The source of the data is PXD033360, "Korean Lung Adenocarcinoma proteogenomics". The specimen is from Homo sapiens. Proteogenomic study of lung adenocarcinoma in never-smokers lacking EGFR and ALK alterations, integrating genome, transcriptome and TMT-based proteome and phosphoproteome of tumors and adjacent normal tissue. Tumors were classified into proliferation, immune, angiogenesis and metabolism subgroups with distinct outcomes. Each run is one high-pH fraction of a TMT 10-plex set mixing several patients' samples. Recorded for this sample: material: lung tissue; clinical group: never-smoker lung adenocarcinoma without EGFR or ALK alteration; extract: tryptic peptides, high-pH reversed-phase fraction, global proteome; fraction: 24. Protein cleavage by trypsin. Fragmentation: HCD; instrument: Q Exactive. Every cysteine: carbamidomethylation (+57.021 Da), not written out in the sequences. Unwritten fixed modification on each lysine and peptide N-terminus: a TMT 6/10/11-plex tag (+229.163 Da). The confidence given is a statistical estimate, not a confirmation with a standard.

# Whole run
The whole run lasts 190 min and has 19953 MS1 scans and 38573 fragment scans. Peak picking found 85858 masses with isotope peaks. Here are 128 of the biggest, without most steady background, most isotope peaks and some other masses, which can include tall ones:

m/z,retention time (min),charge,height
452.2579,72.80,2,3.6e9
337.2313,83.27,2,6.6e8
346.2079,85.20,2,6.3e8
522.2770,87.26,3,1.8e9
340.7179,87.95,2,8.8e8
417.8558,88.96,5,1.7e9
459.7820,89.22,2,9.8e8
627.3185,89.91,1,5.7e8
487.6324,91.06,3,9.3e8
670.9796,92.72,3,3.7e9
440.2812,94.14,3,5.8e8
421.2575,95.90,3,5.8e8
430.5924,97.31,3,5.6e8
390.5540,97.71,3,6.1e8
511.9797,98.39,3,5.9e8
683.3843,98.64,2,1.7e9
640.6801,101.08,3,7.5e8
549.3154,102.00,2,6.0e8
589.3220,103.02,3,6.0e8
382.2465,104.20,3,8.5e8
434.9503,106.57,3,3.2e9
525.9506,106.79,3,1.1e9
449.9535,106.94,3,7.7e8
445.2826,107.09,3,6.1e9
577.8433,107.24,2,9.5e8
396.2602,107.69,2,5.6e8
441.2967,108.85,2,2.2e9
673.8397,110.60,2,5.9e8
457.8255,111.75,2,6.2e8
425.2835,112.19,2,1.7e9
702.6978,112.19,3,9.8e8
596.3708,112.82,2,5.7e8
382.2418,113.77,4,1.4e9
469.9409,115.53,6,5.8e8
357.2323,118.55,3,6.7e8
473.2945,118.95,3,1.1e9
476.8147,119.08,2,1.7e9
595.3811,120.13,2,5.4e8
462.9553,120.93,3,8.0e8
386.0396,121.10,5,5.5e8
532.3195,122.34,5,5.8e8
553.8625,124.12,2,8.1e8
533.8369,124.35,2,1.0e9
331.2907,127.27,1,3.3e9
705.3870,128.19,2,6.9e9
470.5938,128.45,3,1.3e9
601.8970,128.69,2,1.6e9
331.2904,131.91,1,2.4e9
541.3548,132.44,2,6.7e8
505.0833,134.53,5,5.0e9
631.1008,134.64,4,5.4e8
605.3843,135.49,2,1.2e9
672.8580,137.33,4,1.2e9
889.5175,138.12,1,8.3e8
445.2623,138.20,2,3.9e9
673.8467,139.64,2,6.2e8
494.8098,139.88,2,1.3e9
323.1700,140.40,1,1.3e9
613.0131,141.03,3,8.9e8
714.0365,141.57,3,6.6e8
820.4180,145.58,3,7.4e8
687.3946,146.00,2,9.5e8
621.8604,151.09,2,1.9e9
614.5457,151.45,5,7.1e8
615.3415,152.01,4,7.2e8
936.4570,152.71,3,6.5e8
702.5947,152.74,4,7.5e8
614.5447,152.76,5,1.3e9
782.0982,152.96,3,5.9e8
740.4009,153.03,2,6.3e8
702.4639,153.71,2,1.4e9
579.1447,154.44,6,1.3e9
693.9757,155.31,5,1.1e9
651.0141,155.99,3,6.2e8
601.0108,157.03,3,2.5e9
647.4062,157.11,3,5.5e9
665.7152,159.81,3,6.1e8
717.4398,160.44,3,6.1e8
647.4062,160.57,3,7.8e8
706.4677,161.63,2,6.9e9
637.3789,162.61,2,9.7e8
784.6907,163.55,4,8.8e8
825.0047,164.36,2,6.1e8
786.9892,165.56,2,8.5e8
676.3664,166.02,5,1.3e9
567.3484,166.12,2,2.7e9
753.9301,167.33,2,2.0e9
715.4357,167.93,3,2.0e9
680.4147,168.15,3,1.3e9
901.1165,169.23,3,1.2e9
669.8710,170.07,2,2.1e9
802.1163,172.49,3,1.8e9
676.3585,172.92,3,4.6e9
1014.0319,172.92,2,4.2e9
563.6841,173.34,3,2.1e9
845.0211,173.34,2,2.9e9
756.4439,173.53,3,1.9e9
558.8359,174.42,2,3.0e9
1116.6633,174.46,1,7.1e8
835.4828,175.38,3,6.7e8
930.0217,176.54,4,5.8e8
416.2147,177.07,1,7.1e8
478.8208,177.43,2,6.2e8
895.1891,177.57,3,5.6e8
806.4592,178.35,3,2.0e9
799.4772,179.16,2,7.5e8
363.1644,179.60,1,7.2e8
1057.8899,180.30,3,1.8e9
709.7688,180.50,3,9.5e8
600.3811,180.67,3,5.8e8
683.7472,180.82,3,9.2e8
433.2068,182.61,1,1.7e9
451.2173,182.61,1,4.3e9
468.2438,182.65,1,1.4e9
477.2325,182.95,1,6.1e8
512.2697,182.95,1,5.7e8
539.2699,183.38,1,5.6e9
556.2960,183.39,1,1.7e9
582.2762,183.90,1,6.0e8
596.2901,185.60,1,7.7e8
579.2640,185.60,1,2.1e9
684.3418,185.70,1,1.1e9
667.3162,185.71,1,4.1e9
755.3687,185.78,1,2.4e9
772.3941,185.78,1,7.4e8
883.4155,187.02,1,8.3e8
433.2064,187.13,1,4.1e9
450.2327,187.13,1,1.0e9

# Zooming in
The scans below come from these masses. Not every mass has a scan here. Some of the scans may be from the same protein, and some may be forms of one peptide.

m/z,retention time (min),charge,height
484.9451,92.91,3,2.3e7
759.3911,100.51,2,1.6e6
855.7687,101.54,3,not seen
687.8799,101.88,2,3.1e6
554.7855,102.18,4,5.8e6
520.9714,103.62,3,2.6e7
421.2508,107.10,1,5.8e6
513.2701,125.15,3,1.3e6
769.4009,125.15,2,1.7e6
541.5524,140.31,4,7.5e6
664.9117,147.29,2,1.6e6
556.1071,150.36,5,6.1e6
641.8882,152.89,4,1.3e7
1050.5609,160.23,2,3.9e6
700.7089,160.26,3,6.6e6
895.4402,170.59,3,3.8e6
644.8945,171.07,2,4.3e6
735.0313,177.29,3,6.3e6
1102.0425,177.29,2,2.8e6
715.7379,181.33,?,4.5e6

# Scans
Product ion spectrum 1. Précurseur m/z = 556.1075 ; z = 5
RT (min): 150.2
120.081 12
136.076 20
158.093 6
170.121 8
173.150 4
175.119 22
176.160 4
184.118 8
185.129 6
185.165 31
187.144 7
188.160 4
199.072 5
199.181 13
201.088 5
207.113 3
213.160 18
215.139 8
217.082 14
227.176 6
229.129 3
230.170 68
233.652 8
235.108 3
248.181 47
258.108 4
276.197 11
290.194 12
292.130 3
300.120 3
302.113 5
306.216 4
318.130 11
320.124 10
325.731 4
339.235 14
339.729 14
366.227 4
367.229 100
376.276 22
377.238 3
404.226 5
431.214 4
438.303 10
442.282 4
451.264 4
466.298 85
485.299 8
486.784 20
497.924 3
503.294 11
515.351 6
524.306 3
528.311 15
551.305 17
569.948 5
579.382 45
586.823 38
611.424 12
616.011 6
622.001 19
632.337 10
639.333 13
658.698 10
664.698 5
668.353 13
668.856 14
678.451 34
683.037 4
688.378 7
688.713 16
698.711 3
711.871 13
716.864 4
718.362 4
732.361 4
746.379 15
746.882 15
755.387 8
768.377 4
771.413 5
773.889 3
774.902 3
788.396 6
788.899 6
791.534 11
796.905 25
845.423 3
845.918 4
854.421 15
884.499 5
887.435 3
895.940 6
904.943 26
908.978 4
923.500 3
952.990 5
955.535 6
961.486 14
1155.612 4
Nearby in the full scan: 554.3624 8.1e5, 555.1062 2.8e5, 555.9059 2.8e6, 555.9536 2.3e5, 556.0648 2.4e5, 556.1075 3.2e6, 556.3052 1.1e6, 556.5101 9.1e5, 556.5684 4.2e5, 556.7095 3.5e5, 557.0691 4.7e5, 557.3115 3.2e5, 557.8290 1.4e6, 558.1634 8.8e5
Best match: HVLVILTDM[Oxidation]SSYAEALREVSAAR (prob. 90%)
Annotation: 136.076: imm. Y | 158.093: y1-NH3 | 175.119: y1 | 184.118: b1++ | 185.129: internal AL | 185.165: internal VL-CO | 187.144: internal LT-CO | 199.072: internal TD-H2O | 199.181: internal IL-CO | 201.088: internal AE | 207.113: internal YA-CO | 213.160: internal VL | 215.139: internal LT | 217.082: internal TD | 227.176: internal IL | 229.129: y2-NH3 | 230.170: tag ion | 233.652: b2++ | 235.108: internal YA | 290.194: b3++ | 339.235: a1 | 339.729: b4++ | 367.229: b1 | 404.226: y4 | 438.303: a2 | 451.264: y8++ | 466.298: b2 | 486.784: y9++ | 503.294: y5 | 551.305: y10++ | 579.382: b3 | 586.823: y11++ | 632.337: y6 | 668.353: y12++ | 668.856: y12++ iso1 | 678.451: b4 | 711.871: y13++ | 746.379: y14-H2O++ | 746.882: y14-H2O++ iso1 | 755.387: y14++ | 771.413: y7-NH3 | 791.534: b5 | 884.499: y8-NH3 | 955.535: y9-NH3 | 1155.612: y11-NH3

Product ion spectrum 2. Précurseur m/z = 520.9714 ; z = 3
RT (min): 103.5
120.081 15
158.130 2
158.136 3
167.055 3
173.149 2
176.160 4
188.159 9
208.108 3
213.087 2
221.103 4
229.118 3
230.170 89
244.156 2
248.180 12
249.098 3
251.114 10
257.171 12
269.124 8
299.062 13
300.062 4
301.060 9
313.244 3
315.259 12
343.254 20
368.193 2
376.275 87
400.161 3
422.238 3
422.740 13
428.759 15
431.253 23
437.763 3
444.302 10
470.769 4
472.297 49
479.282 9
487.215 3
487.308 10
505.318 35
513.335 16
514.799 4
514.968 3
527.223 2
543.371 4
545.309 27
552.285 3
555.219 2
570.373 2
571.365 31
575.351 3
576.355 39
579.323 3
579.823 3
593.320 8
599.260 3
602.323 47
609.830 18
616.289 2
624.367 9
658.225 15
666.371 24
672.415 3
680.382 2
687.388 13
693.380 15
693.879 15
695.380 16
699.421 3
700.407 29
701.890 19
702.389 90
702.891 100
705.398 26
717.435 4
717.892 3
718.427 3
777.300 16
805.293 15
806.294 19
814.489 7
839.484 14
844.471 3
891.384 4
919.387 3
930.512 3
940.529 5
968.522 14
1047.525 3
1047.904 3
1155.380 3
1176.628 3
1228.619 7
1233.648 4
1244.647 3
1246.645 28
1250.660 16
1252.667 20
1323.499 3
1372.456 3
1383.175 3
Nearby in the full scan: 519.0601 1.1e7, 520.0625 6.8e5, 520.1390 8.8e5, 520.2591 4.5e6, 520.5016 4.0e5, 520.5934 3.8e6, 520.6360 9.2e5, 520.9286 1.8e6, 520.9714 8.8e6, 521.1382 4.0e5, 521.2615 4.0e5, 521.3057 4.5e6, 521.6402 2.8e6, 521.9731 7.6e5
Best match: LEVEREAEK (prob. 99%)
Annotation: 230.170: tag ion | 244.156: y2-H2O++ | 315.259: a1 | 343.254: b1 | 376.275: y1 | 422.740: y5-NH3++ | 428.759: b5++ | 431.253: y5++ | 444.302: a2 | 472.297: b2 | 487.308: y2-H2O | 505.318: y2 | 514.968: precursor-H2O+++ | 543.371: a3 | 545.309: y7++ | 571.365: b3 | 576.355: y3 | 593.320: b8++ | 609.830: y8++ | 672.415: a4 | 687.388: y4-H2O | 700.407: b4 | 705.398: y4 | 839.484: b5-NH3 | 844.471: y5-NH3 | 968.522: b6-NH3

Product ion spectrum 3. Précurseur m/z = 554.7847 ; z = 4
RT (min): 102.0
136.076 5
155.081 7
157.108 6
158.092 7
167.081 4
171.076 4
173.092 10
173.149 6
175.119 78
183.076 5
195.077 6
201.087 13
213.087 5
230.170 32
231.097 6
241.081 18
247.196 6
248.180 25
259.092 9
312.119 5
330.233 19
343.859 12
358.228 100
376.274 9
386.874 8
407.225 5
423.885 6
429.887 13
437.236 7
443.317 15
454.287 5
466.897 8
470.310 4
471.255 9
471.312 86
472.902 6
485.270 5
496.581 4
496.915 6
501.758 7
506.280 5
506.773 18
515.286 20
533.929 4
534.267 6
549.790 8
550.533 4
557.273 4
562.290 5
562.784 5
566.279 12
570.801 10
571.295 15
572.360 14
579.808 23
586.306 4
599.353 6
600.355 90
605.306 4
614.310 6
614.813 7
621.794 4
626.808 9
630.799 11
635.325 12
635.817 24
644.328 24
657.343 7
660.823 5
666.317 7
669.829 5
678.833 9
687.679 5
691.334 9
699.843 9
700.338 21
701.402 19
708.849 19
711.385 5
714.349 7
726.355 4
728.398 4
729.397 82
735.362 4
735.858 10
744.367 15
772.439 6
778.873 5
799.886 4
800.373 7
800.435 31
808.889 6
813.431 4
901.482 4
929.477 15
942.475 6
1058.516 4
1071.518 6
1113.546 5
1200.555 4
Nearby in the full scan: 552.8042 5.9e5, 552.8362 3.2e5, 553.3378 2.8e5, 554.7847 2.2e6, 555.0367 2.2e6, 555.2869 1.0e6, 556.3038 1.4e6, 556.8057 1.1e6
Best match: QLEEAEEEAQRANASRR (prob. 99%)
Annotation: 157.108: y1-H2O | 158.092: y1-NH3 | 173.092: internal EA-CO | 175.119: y1 | 183.076: internal EA-H2O | 201.087: internal EA | 230.170: tag ion | 231.097: internal EE-CO | 241.081: internal EE-H2O | 259.092: internal EE | 330.233: a1 | 343.859: y9+++ | 358.228: b1 | 386.874: y10+++ | 407.225: y7-NH3++ | 429.887: y11+++ | 443.317: a2 | 454.287: b2-NH3 | 471.255: y8-NH3++ | 471.312: b2 | 472.902: y12+++ | 496.581: y13+++ | 496.915: y13+++ iso1 | 506.280: y9-H2O++ | 506.773: y9-NH3++ | 515.286: y9++ | 550.533: precursor-NH3++++ | 570.801: y10-H2O++ | 571.295: y10-NH3++ | 572.360: a3 | 579.808: y10++ | 586.306: y5-NH3 | 600.355: b3 | 635.325: y11-H2O++ | 635.817: y11-NH3++ | 644.328: y11++ | 657.343: y6-NH3 | 699.843: y12-H2O++ | 700.338: y12-NH3++ | 701.402: a4 | 708.849: y12++ | 711.385: b4-H2O | 729.397: b4 | 735.362: y13-H2O++ | 735.858: y13-NH3++ | 744.367: y13++ | 772.439: a5 | 799.886: y14-H2O++ | 800.373: y14-NH3++ | 800.435: b5 | 808.889: y14++ | 901.482: a6 | 929.477: b6 | 1058.516: b7

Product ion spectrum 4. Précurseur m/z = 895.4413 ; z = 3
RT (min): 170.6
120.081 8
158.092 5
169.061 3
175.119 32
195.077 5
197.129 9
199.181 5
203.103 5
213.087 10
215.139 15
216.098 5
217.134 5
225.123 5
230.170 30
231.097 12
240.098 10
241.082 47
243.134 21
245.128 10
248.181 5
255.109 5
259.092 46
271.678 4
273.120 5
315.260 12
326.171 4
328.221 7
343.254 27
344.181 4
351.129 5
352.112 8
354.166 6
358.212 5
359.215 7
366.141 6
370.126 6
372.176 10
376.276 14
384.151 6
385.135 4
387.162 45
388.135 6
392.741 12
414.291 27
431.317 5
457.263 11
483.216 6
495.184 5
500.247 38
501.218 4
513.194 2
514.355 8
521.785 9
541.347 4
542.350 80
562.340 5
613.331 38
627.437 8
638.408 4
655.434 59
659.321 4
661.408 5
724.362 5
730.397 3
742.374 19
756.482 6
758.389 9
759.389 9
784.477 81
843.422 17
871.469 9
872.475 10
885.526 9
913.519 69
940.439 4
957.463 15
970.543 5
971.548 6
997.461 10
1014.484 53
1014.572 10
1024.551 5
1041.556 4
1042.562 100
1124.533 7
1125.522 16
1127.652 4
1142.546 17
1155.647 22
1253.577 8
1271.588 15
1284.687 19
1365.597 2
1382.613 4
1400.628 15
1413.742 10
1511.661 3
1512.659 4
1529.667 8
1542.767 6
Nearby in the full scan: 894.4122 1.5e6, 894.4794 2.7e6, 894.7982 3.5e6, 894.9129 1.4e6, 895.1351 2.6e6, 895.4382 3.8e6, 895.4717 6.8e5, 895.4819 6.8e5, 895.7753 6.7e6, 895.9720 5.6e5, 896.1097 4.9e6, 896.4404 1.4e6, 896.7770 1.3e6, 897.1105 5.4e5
Best match: IAQLEEELEEEQGNTELIN[Ammonia-loss]DR (prob. 70%)
Annotation: 158.092: y1-NH3 | 175.119: y1 | 203.103: internal TE-CO | 213.087: internal TE-H2O | 215.139: internal LE-CO | 216.098: internal NT | 225.123: internal LE-H2O | 230.170: tag ion | 231.097: internal TE | 241.082: internal EE-H2O | 243.134: internal LE | 259.092: internal EE | 273.120: y2-NH3 | 315.260: a1 | 326.171: internal TEL-H2O | 343.254: b1 | 344.181: internal TEL | 354.166: internal LEE-H2O | 370.126: internal EEE-H2O | 372.176: internal LEE | 387.162: y3 | 388.135: internal EEE | 414.291: b2 | 457.263: internal TELI | 483.216: y4-NH3 | 500.247: y4 | 501.218: internal LEEE | 514.355: a3 | 542.350: b3 | 613.331: y5 | 627.437: a4 | 638.408: b4-NH3 | 655.434: b4 | 724.362: y6-H2O | 742.374: y6 | 756.482: a5 | 784.477: b5 | 843.422: y7 | 885.526: a6 | 913.519: b6 | 940.439: y8-NH3 | 957.463: y8 | 997.461: y9-NH3 | 1014.484: y9 | 1014.572: a7 | 1024.551: b7-H2O | 1042.562: b7 | 1124.533: y10-H2O | 1125.522: y10-NH3 | 1127.652: a8 | 1142.546: y10 | 1155.647: b8 | 1253.577: y11-H2O | 1271.588: y11 | 1284.687: b9 | 1382.613: y12-H2O | 1400.628: y12 | 1413.742: b10 | 1511.661: y13-H2O | 1512.659: y13-H2O iso1 | 1529.667: y13 | 1542.767: b11

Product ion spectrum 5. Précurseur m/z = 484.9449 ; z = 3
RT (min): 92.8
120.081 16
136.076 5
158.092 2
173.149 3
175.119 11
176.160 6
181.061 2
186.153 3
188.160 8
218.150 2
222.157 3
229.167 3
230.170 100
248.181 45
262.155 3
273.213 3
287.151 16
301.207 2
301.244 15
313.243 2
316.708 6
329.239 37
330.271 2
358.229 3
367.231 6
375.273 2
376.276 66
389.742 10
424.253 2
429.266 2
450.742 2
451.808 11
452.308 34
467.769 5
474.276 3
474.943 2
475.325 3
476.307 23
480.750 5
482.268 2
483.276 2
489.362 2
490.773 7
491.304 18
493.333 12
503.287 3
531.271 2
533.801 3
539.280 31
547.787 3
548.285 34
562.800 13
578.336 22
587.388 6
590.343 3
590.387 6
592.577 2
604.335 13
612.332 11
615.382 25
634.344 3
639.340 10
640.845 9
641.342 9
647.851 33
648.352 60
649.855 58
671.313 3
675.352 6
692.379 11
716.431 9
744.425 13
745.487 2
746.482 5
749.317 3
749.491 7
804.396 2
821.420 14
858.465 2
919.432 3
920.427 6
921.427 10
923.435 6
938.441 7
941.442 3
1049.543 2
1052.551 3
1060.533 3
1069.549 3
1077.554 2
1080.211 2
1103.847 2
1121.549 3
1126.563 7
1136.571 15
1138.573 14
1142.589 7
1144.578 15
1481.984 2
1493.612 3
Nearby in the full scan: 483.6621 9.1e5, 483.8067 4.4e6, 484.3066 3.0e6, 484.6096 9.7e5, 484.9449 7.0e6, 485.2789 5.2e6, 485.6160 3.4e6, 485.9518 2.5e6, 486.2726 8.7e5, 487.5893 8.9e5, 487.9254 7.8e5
Best match: VFRENSDK (prob. 99%)
Annotation: 120.081: imm. F | 230.170: tag ion | 301.244: a1 | 316.708: b3++ | 329.239: b1 | 376.276: y1 | 474.276: y2-NH3 | 476.307: b2 | 480.750: y6-NH3++ | 491.304: y2 | 539.280: b7++ | 562.800: y7++ | 578.336: y3 | 615.382: b3-NH3 | 675.352: y4-NH3 | 692.379: y4 | 744.425: b4-NH3 | 804.396: y5-NH3 | 821.420: y5 | 858.465: b5-NH3 | 1060.533: b7-NH3 | 1077.554: b7

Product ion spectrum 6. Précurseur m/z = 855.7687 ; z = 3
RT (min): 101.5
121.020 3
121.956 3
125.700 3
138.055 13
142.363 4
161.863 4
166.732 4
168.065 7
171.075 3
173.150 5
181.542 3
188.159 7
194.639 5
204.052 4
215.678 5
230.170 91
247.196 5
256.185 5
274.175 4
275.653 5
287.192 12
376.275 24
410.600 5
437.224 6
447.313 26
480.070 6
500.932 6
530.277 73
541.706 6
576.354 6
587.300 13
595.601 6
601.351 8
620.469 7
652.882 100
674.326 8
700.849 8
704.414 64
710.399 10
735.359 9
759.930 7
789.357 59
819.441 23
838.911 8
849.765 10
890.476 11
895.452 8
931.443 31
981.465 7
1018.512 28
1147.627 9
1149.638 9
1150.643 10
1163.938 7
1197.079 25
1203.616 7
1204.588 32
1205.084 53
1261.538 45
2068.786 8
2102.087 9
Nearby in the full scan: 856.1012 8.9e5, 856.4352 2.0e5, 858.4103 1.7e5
Best match: GAGDGSDEEVDGKADGAEAK (prob. 99%)
Annotation: 230.170: tag ion | 287.192: b1 | 376.275: y1 | 437.224: y7-NH3++ | 447.313: y2 | 530.277: b4 | 576.354: y3 | 587.300: b5 | 601.351: internal DGKA | 652.882: y9++ | 674.326: b6 | 704.414: y5 | 710.399: y10++ | 759.930: y11++ | 789.357: b7 | 819.441: y6 | 849.765: precursor-H2O+++ | 890.476: y7 | 931.443: b15++ | 1018.512: y16++ | 1261.538: b11

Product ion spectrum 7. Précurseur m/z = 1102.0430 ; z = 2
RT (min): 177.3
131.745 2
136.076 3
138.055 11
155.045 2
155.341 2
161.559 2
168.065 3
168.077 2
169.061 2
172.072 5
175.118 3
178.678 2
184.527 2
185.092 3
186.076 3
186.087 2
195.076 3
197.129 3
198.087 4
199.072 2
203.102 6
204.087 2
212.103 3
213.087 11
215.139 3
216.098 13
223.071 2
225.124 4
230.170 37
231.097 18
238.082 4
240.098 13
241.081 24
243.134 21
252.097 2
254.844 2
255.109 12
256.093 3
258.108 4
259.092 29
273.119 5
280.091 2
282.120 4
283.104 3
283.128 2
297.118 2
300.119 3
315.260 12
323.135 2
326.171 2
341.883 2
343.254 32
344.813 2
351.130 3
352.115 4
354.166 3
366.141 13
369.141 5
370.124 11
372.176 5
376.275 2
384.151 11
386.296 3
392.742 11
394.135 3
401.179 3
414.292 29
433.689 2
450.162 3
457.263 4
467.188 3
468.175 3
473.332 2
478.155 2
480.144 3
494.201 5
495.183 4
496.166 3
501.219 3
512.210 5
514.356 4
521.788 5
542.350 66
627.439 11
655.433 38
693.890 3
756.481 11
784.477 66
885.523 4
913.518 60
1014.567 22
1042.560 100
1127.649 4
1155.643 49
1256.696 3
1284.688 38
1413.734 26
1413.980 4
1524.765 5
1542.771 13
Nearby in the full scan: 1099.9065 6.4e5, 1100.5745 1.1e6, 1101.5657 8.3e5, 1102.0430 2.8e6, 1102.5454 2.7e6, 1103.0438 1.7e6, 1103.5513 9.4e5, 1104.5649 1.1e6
Best match: IAQLEEELEEEQGNTEL (prob. 99%)
Annotation: 172.072: internal GN | 186.087: internal QG | 198.087: internal NT-H2O | 203.102: internal TE-CO | 213.087: internal TE-H2O | 216.098: internal NT | 230.170: tag ion | 231.097: internal TE | 240.098: internal EQ-H2O | 241.081: internal EE-H2O | 243.134: y2-H2O | 255.109: internal GNT-H2O | 258.108: internal EQ | 259.092: internal EE | 273.119: internal GNT | 315.260: a1 | 343.254: b1 | 354.166: internal LEE-H2O | 372.176: internal LEE | 386.296: a2 | 401.179: internal QGNT | 414.292: b2 | 501.219: internal LEEE | 514.356: a3 | 542.350: b3 | 627.439: a4 | 655.433: b4 | 756.481: a5 | 784.477: b5 | 885.523: a6 | 913.518: b6 | 1014.567: a7 | 1042.560: b7 | 1127.649: a8 | 1155.643: b8 | 1256.696: a9 | 1284.688: b9 | 1413.734: b10 | 1524.765: b11-H2O | 1542.771: b11

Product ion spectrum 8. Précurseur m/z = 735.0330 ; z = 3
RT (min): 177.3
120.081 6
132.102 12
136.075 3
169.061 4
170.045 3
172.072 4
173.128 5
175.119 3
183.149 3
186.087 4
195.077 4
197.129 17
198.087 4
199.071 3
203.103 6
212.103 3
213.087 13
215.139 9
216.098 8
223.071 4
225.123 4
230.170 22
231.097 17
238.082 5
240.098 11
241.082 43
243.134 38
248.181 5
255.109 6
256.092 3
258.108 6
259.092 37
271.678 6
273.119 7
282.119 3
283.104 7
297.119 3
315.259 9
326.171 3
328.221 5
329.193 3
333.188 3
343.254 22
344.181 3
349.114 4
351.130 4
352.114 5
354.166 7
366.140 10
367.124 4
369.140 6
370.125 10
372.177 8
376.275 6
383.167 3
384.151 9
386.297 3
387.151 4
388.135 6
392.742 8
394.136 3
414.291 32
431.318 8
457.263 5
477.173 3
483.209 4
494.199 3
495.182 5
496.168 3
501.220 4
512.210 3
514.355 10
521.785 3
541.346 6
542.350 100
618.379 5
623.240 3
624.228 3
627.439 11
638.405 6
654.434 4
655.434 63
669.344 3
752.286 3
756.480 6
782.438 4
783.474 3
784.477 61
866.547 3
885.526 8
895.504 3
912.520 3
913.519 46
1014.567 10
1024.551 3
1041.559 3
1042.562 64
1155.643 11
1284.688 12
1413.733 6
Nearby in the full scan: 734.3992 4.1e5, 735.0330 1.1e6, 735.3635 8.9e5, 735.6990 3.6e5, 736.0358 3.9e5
The same neutral mass as scan 7, in a different charge state and at about the same time. The peaks in common include scan 7's b3, b4, b5, b6, b7, b8, b9 and b10.
Best match: IAQLEEELEEEQGNTEL (prob. 99%)
Annotation: 132.102: y1 | 172.072: internal GN | 186.087: internal QG | 198.087: internal NT-H2O | 203.103: internal TE-CO | 213.087: internal TE-H2O | 216.098: internal NT | 230.170: tag ion | 231.097: internal TE | 240.098: internal EQ-H2O | 241.082: internal EE-H2O | 243.134: y2-H2O | 255.109: internal GNT-H2O | 258.108: internal EQ | 259.092: internal EE | 273.119: internal GNT | 315.259: a1 | 343.254: b1 | 344.181: y3-H2O | 354.166: internal LEE-H2O | 369.140: internal EEQ-H2O | 370.125: internal EEE-H2O | 372.177: internal LEE | 386.297: a2 | 387.151: internal EEQ | 388.135: internal EEE | 414.291: b2 | 501.220: internal LEEE | 514.355: a3 | 542.350: b3 | 627.439: a4 | 638.405: b4-NH3 | 655.434: b4 | 756.480: a5 | 784.477: b5 | 885.526: a6 | 895.504: b6-H2O | 913.519: b6 | 1014.567: a7 | 1024.551: b7-H2O | 1042.562: b7 | 1155.643: b8 | 1284.688: b9 | 1413.733: b10

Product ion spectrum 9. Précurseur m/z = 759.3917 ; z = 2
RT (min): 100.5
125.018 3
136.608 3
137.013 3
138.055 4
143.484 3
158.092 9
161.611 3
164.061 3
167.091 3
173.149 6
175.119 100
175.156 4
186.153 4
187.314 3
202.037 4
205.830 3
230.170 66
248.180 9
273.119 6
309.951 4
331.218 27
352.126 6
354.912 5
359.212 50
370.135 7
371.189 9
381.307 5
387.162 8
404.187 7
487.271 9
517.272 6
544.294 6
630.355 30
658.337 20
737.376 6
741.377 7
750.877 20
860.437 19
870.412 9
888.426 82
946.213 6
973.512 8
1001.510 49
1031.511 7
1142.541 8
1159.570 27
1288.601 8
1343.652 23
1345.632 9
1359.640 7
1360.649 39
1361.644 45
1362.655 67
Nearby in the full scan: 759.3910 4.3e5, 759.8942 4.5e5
Best match: EQGNTELINDR (prob. 99%)
Annotation: 158.092: y1-NH3 | 175.119: y1 | 230.170: tag ion | 273.119: y2-NH3 | 331.218: a1 | 359.212: b1 | 387.162: y3-NH3 | 404.187: y3 | 487.271: b2 | 517.272: y4 | 544.294: b3 | 630.355: y5 | 658.337: b4 | 741.377: b5-H2O | 750.877: precursor-NH3++ | 870.412: b6-H2O | 888.426: b6 | 973.512: a7 | 1001.510: b7 | 1031.511: y9 | 1142.541: y10-NH3 | 1159.570: y10 | 1343.652: b10

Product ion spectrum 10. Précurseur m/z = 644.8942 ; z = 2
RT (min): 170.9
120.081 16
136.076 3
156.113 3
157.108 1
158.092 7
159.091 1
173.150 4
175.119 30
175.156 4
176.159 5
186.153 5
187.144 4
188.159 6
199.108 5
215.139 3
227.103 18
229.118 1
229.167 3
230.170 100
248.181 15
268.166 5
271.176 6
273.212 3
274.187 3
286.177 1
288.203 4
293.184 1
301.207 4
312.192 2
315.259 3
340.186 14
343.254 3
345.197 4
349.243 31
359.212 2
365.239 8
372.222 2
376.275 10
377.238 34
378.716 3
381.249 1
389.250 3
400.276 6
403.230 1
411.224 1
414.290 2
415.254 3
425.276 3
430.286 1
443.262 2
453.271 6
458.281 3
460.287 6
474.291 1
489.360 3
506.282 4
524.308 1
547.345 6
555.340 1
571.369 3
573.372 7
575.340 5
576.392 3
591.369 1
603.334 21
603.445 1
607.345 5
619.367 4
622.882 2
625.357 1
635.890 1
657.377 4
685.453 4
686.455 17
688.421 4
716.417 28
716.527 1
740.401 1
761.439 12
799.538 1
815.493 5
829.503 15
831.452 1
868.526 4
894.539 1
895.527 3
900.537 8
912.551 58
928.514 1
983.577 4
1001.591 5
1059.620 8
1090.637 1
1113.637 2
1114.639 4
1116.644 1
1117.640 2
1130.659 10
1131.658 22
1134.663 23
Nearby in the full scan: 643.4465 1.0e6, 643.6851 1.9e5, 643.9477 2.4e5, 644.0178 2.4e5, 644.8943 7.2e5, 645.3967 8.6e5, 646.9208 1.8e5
Best match: FPEILATLR (prob. 99%)
Annotation: 120.081: imm. F | 157.108: y1-H2O | 158.092: y1-NH3 | 175.119: y1 | 187.144: internal TL-CO | 199.108: internal PE-CO | 215.139: internal TL | 227.103: internal PE | 230.170: tag ion | 268.166: internal LAT-H2O | 271.176: y2-NH3 | 286.177: internal LAT | 288.203: y2 | 340.186: internal PEI | 349.243: a1 | 372.222: y3-NH3 | 377.238: b1 | 389.250: y3 | 443.262: y4-NH3 | 453.271: internal PEIL | 460.287: y4 | 474.291: b2 | 524.308: internal PEILA | 573.372: y5 | 575.340: a3 | 603.334: b3 | 625.357: internal PEILAT | 635.890: precursor-H2O++ | 686.455: y6 | 688.421: a4 | 716.417: b4 | 815.493: y7 | 829.503: b5 | 894.539: y8-H2O | 895.527: y8-NH3 | 900.537: b6 | 912.551: y8 | 983.577: b7-H2O | 1001.591: b7

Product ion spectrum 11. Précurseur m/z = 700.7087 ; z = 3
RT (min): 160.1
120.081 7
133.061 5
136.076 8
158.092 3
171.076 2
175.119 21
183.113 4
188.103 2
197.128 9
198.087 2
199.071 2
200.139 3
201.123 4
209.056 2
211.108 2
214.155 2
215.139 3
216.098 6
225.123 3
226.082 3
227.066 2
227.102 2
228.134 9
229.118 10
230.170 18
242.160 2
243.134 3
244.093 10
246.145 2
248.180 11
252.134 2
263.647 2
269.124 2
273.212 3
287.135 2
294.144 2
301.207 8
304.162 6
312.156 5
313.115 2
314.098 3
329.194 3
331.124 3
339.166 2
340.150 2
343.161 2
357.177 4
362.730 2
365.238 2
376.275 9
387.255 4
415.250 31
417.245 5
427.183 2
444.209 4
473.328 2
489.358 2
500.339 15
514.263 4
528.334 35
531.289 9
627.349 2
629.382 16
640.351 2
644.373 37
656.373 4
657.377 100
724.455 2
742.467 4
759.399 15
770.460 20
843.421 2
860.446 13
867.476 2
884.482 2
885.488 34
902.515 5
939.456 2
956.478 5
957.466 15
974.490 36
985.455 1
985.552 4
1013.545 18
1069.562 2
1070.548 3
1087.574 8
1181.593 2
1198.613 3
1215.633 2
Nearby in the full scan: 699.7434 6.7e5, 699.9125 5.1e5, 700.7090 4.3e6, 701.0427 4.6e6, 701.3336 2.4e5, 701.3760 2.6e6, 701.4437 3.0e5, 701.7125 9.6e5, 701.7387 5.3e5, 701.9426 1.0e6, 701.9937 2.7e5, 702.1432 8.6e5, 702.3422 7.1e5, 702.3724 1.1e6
Best match: ANLQ[Deamidated]IDQINTDLNLER (prob. 99%)
Annotation: 158.092: y1-NH3 | 175.119: y1 | 188.103: internal NT-CO | 198.087: internal NT-H2O | 200.139: internal NL-CO | 201.123: internal ID-CO | 215.139: internal LQ[Deamidated]-CO | 216.098: internal NT | 228.134: internal NL | 229.118: internal ID | 230.170: tag ion | 243.134: internal LQ[Deamidated] | 244.093: internal DQ | 273.212: a1 | 287.135: y2-NH3 | 301.207: b1 | 304.162: y2 | 313.115: internal NTD-H2O | 331.124: internal NTD | 343.161: internal DLN | 357.177: internal NLQ[Deamidated] | 387.255: a2 | 415.250: b2 | 417.245: y3 | 444.209: internal INTD | 500.339: a3 | 514.263: y4-NH3 | 528.334: b3 | 531.289: y4 | 627.349: y5-NH3 | 629.382: a4 | 640.351: b4-NH3 | 644.373: y5 | 657.377: b4 | 742.467: a5 | 759.399: y6 | 770.460: b5 | 843.421: y7-NH3 | 860.446: y7 | 867.476: b6-H2O | 885.488: b6 | 956.478: y8-H2O | 957.466: y8-NH3 | 974.490: y8 | 985.552: a7 | 1013.545: b7 | 1069.562: y9-H2O | 1070.548: y9-NH3 | 1087.574: y9 | 1198.613: y10-NH3 | 1215.633: y10

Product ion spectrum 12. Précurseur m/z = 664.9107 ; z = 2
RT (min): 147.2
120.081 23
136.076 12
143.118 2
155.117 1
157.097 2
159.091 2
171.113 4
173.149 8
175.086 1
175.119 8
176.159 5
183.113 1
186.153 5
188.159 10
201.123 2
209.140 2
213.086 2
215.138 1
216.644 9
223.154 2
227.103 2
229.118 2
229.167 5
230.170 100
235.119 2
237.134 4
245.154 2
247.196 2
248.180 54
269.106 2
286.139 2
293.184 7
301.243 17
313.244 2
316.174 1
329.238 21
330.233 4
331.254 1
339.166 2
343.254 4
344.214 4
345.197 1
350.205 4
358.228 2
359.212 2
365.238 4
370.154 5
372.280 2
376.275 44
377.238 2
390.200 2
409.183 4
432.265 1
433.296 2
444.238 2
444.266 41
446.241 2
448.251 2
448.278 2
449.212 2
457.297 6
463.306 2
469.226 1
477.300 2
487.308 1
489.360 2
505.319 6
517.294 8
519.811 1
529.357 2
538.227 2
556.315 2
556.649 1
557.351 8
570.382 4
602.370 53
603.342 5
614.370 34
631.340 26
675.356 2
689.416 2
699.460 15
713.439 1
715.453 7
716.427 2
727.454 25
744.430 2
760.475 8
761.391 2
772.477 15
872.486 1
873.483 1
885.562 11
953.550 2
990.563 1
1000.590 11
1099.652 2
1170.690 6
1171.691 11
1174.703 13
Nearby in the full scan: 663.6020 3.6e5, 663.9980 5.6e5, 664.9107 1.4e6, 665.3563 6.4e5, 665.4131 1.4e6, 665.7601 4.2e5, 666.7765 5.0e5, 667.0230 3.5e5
Best match: VDLGLPEK (prob. 99%)
Annotation: 230.170: tag ion | 286.139: internal DLG | 301.243: a1 | 329.238: b1 | 358.228: y4++ | 376.275: y1 | 444.266: b2 | 487.308: y2-H2O | 505.319: y2 | 529.357: a3 | 557.351: b3 | 602.370: y3 | 614.370: b4 | 699.460: a5 | 715.453: y4 | 727.454: b5 | 772.477: y5 | 885.562: y6 | 953.550: b7 | 1000.590: y7

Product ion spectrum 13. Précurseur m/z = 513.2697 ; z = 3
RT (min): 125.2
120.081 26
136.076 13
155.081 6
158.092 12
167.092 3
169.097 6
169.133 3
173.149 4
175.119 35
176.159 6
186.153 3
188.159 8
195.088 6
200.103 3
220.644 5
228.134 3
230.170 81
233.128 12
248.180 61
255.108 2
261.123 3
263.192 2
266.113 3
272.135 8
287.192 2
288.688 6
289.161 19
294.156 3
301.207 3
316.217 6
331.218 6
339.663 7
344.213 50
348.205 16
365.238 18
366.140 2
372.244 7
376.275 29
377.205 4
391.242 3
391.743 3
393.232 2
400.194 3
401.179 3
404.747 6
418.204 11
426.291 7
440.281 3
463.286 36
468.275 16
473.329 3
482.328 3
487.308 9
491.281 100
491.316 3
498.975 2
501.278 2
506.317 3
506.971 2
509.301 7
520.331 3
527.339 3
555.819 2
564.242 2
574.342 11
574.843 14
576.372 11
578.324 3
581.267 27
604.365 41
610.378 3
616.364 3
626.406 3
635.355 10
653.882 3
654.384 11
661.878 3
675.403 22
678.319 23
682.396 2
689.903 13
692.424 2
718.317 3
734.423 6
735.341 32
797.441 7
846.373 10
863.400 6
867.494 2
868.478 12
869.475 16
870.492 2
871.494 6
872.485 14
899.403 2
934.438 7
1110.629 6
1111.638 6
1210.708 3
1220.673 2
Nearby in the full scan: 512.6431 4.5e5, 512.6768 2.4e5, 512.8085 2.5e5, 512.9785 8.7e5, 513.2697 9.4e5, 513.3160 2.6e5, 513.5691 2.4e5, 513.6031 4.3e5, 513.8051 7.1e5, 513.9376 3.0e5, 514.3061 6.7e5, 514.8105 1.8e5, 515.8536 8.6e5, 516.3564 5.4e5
Best match: NFIAQGPYENR (prob. 99%)
Annotation: 120.081: imm. F | 136.076: imm. Y | 155.081: internal GP | 158.092: y1-NH3 | 175.119: y1 | 200.103: internal AQ | 230.170: tag ion | 233.128: internal PY-CO | 261.123: internal PY | 272.135: y2-NH3 | 289.161: y2 | 316.217: a1 | 339.663: y5++ | 344.213: b1 | 400.194: y3-H2O | 401.179: y3-NH3 | 418.204: y3 | 463.286: a2 | 491.281: b2 | 564.242: y4-NH3 | 576.372: a3 | 581.267: y4 | 604.365: b3 | 675.403: b4 | 678.319: y5 | 718.317: y6-NH3 | 735.341: y6 | 846.373: y7-NH3 | 863.400: y7 | 934.438: y8

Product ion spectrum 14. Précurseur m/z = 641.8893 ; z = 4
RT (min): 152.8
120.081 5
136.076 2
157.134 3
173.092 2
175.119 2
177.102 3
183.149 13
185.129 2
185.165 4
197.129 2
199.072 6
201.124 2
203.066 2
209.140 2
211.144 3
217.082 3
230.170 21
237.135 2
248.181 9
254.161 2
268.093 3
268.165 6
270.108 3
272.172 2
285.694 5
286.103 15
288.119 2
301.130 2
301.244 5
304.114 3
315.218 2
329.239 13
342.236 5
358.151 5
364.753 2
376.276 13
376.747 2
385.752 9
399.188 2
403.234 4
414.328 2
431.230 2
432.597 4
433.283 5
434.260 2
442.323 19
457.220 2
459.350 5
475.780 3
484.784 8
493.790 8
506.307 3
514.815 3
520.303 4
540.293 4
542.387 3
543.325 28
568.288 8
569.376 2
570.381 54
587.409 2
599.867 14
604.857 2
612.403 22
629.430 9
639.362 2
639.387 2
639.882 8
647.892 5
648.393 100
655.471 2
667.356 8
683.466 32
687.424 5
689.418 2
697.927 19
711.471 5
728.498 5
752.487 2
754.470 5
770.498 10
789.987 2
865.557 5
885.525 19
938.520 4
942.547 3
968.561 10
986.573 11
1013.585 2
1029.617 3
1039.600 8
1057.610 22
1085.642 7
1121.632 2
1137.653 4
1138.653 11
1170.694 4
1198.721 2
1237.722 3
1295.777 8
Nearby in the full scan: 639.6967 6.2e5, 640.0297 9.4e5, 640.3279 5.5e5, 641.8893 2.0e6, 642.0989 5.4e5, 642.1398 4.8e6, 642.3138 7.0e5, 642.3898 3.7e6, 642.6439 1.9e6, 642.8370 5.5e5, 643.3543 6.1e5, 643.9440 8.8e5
Best match: VLQLSDTAIVPIGYHVPRK (prob. 99%)
Annotation: 136.076: imm. Y | 157.134: internal AI-CO | 173.092: internal TA | 183.149: internal PI-CO | 185.129: internal AI | 197.129: internal VP | 199.072: internal DT-H2O | 201.124: internal LS | 203.066: internal SD | 209.140: internal HV-CO | 211.144: internal PI | 217.082: internal DT | 230.170: tag ion | 237.135: internal HV | 254.161: internal PR | 268.165: internal PIG | 270.108: internal DTA-H2O | 286.103: internal SDT-H2O | 288.119: internal DTA | 301.130: internal YH | 301.244: a1 | 304.114: internal SDT | 315.218: y3++ | 329.239: b1 | 358.151: internal GYH | 364.753: y4++ | 376.276: y1 | 414.328: a2 | 431.230: internal PIGY | 432.597: y9+++ | 433.283: y5++ | 442.323: b2 | 457.220: internal GYHV | 514.815: y6++ | 542.387: a3 | 543.325: y7++ | 568.288: internal PIGYH | 570.381: b3 | 599.867: y8++ | 612.403: y3-NH3 | 629.430: y3 | 639.882: y9-NH3++ | 648.393: y9++ | 655.471: a4 | 667.356: internal PIGYHV | 683.466: b4 | 689.418: y10-NH3++ | 697.927: y10++ | 711.471: y4-NH3 | 728.498: y4 | 752.487: b5-H2O | 754.470: y11++ | 770.498: b5 | 789.987: y12++ | 865.557: y5 | 885.525: b6 | 968.561: b16++ | 986.573: b7 | 1029.617: a8 | 1039.600: b8-H2O | 1057.610: b8 | 1085.642: y7 | 1170.694: b9 | 1198.721: y8 | 1295.777: y9

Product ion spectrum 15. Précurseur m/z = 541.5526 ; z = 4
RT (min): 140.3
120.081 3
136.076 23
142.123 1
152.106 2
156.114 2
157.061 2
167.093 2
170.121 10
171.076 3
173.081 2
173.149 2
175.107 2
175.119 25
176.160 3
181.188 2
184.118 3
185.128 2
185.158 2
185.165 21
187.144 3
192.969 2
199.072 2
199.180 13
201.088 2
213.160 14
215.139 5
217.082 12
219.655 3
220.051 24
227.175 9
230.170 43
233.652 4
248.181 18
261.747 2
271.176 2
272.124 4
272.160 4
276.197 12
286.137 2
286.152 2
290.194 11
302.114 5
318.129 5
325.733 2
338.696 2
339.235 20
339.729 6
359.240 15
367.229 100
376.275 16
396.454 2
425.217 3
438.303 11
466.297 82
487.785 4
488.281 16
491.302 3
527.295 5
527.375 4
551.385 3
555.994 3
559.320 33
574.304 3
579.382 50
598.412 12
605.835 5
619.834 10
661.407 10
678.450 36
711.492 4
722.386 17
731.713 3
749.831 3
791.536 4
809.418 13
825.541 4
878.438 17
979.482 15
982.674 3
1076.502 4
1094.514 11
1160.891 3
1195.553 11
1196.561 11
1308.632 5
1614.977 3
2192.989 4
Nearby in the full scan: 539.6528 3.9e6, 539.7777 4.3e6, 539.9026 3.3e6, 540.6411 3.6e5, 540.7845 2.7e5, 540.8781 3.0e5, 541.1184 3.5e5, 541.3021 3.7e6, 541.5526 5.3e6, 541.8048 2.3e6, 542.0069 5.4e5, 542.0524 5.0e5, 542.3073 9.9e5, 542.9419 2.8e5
Relative to scan 1, this peptide measures about 613.32 Da lighter. Recurring here: that scan's b2, b2++, b3, b3++, b4, b4++, b5 and y1.
Best match: HVLVILTDM[Oxidation]SSYAEALR (prob. 90%)
Annotation: 136.076: imm. Y | 175.119: y1 | 184.118: b1++ | 185.128: internal AL | 185.165: internal VL-CO | 187.144: internal LT-CO | 199.072: internal TD-H2O | 199.180: internal IL-CO | 201.088: internal AE | 213.160: internal VL | 215.139: internal LT | 217.082: internal TD | 227.175: internal IL | 230.170: tag ion | 233.652: b2++ | 271.176: y2-NH3 | 272.124: internal AEA | 290.194: b3++ | 339.235: a1 | 339.729: b4++ | 359.240: y3 | 367.229: b1 | 438.303: a2 | 466.297: b2 | 488.281: y4 | 551.385: a3 | 559.320: y5 | 579.382: b3 | 678.450: b4 | 722.386: y6 | 791.536: b5 | 809.418: y7 | 878.438: y8-H2O | 979.482: y9-CH4SO | 1094.514: y10-CH4SO | 1195.553: y11-CH4SO | 1196.561: y11-CH4SO iso1

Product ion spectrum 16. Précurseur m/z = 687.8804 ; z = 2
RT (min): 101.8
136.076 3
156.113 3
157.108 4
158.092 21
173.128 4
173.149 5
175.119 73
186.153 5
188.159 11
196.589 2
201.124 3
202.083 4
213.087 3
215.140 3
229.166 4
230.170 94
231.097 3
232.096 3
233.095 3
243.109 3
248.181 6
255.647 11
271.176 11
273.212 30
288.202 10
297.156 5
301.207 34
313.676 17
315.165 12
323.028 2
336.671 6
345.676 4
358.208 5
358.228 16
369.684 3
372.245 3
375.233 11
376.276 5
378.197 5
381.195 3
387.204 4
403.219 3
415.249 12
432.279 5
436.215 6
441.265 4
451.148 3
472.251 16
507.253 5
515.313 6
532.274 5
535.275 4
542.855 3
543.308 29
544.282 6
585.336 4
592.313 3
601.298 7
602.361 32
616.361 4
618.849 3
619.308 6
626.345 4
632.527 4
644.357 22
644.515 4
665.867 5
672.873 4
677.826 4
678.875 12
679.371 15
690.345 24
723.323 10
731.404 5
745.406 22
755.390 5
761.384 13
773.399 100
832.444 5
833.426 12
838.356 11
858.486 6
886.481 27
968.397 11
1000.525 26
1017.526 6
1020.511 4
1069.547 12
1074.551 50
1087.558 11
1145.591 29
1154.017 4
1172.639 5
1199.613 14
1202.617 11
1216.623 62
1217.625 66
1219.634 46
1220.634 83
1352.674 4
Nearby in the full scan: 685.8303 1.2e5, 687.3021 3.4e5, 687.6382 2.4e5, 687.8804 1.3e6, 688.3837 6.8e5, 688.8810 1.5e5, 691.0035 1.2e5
Best match: AGGQTEINSLR (prob. 99%)
Annotation: 157.108: y1-H2O | 158.092: y1-NH3 | 173.128: internal SL-CO | 175.119: y1 | 201.124: internal SL | 202.083: internal NS | 213.087: internal TE-H2O | 230.170: tag ion | 231.097: internal TE | 243.109: internal GGQ | 271.176: y2-NH3 | 273.212: a1 | 288.202: y2 | 297.156: internal INS-H2O | 301.207: b1 | 315.165: internal INS | 358.208: y3-NH3 | 358.228: b2 | 375.233: y3 | 415.249: b3 | 472.251: y4-NH3 | 515.313: a4 | 543.308: b4 | 585.336: y5-NH3 | 602.361: y5 | 616.361: a5 | 626.345: b5-H2O | 644.357: b5 | 678.875: precursor-H2O++ | 679.371: precursor-NH3++ | 731.404: y6 | 745.406: a6 | 755.390: b6-H2O | 773.399: b6 | 832.444: y7 | 858.486: a7 | 886.481: b7 | 1000.525: b8 | 1017.526: y9 | 1069.547: b9-H2O | 1074.551: y10 | 1087.558: b9

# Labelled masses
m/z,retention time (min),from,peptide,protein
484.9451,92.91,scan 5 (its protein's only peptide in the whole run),VFRENSDK,WDR82 (rests on one peptide)
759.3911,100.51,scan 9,EQGNTELINDR,MYH9
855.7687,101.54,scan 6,GAGDGSDEEVDGKADGAEAK,MYH9
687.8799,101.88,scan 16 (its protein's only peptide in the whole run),AGGQTEINSLR,PSTPIP1 (rests on one peptide)
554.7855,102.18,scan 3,QLEEAEEEAQRANASRR,MYH9
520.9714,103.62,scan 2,LEVEREAEK,LRRC59
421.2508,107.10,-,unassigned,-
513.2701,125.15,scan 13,NFIAQGPYENR,ATP6V1B2
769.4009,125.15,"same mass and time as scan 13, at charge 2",NFIAQGPYENR,ATP6V1B2
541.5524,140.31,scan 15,HVLVILTDM[Oxidation]SSYAEALR,ATP6V1B2 (or a close relative)
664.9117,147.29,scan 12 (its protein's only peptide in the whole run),VDLGLPEK,KNOP1 (rests on one peptide)
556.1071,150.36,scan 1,HVLVILTDM[Oxidation]SSYAEALREVSAAR,ATP6V1B2 (or a close relative)
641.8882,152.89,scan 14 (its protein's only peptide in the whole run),VLQLSDTAIVPIGYHVPRK,CORO7 (rests on one peptide)
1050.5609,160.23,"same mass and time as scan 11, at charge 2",ANLQ[Deamidated]IDQINTDLNLER,MYH9
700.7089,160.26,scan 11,ANLQ[Deamidated]IDQINTDLNLER,MYH9
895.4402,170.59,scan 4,IAQLEEELEEEQGNTELIN[Ammonia-loss]DR (uncertain),"MYH9, if the peptide is right"
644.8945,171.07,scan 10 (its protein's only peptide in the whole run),FPEILATLR,HIRA (rests on one peptide)
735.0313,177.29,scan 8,IAQLEEELEEEQGNTEL,MYH9
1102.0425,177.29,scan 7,IAQLEEELEEEQGNTEL,MYH9
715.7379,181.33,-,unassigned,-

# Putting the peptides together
- Scans 1, 13 and 15: 3 peptides of V-type proton ATPase subunit B, brain isoform (ATP6V1B2, P21281). These scans cover residues 292-314 and 461-471 of its 511 residues. 2 of the peptides could also come from a close relative.
- Scans 3, 6, 7, 8, 9 and 11: 5 peptides of Myosin-9 (MYH9, P35579). These scans cover residues 1731-1751, 1755-1770, 1878-1894 and 1938-1957 of its 1960 residues. Scan 4 may belong here too.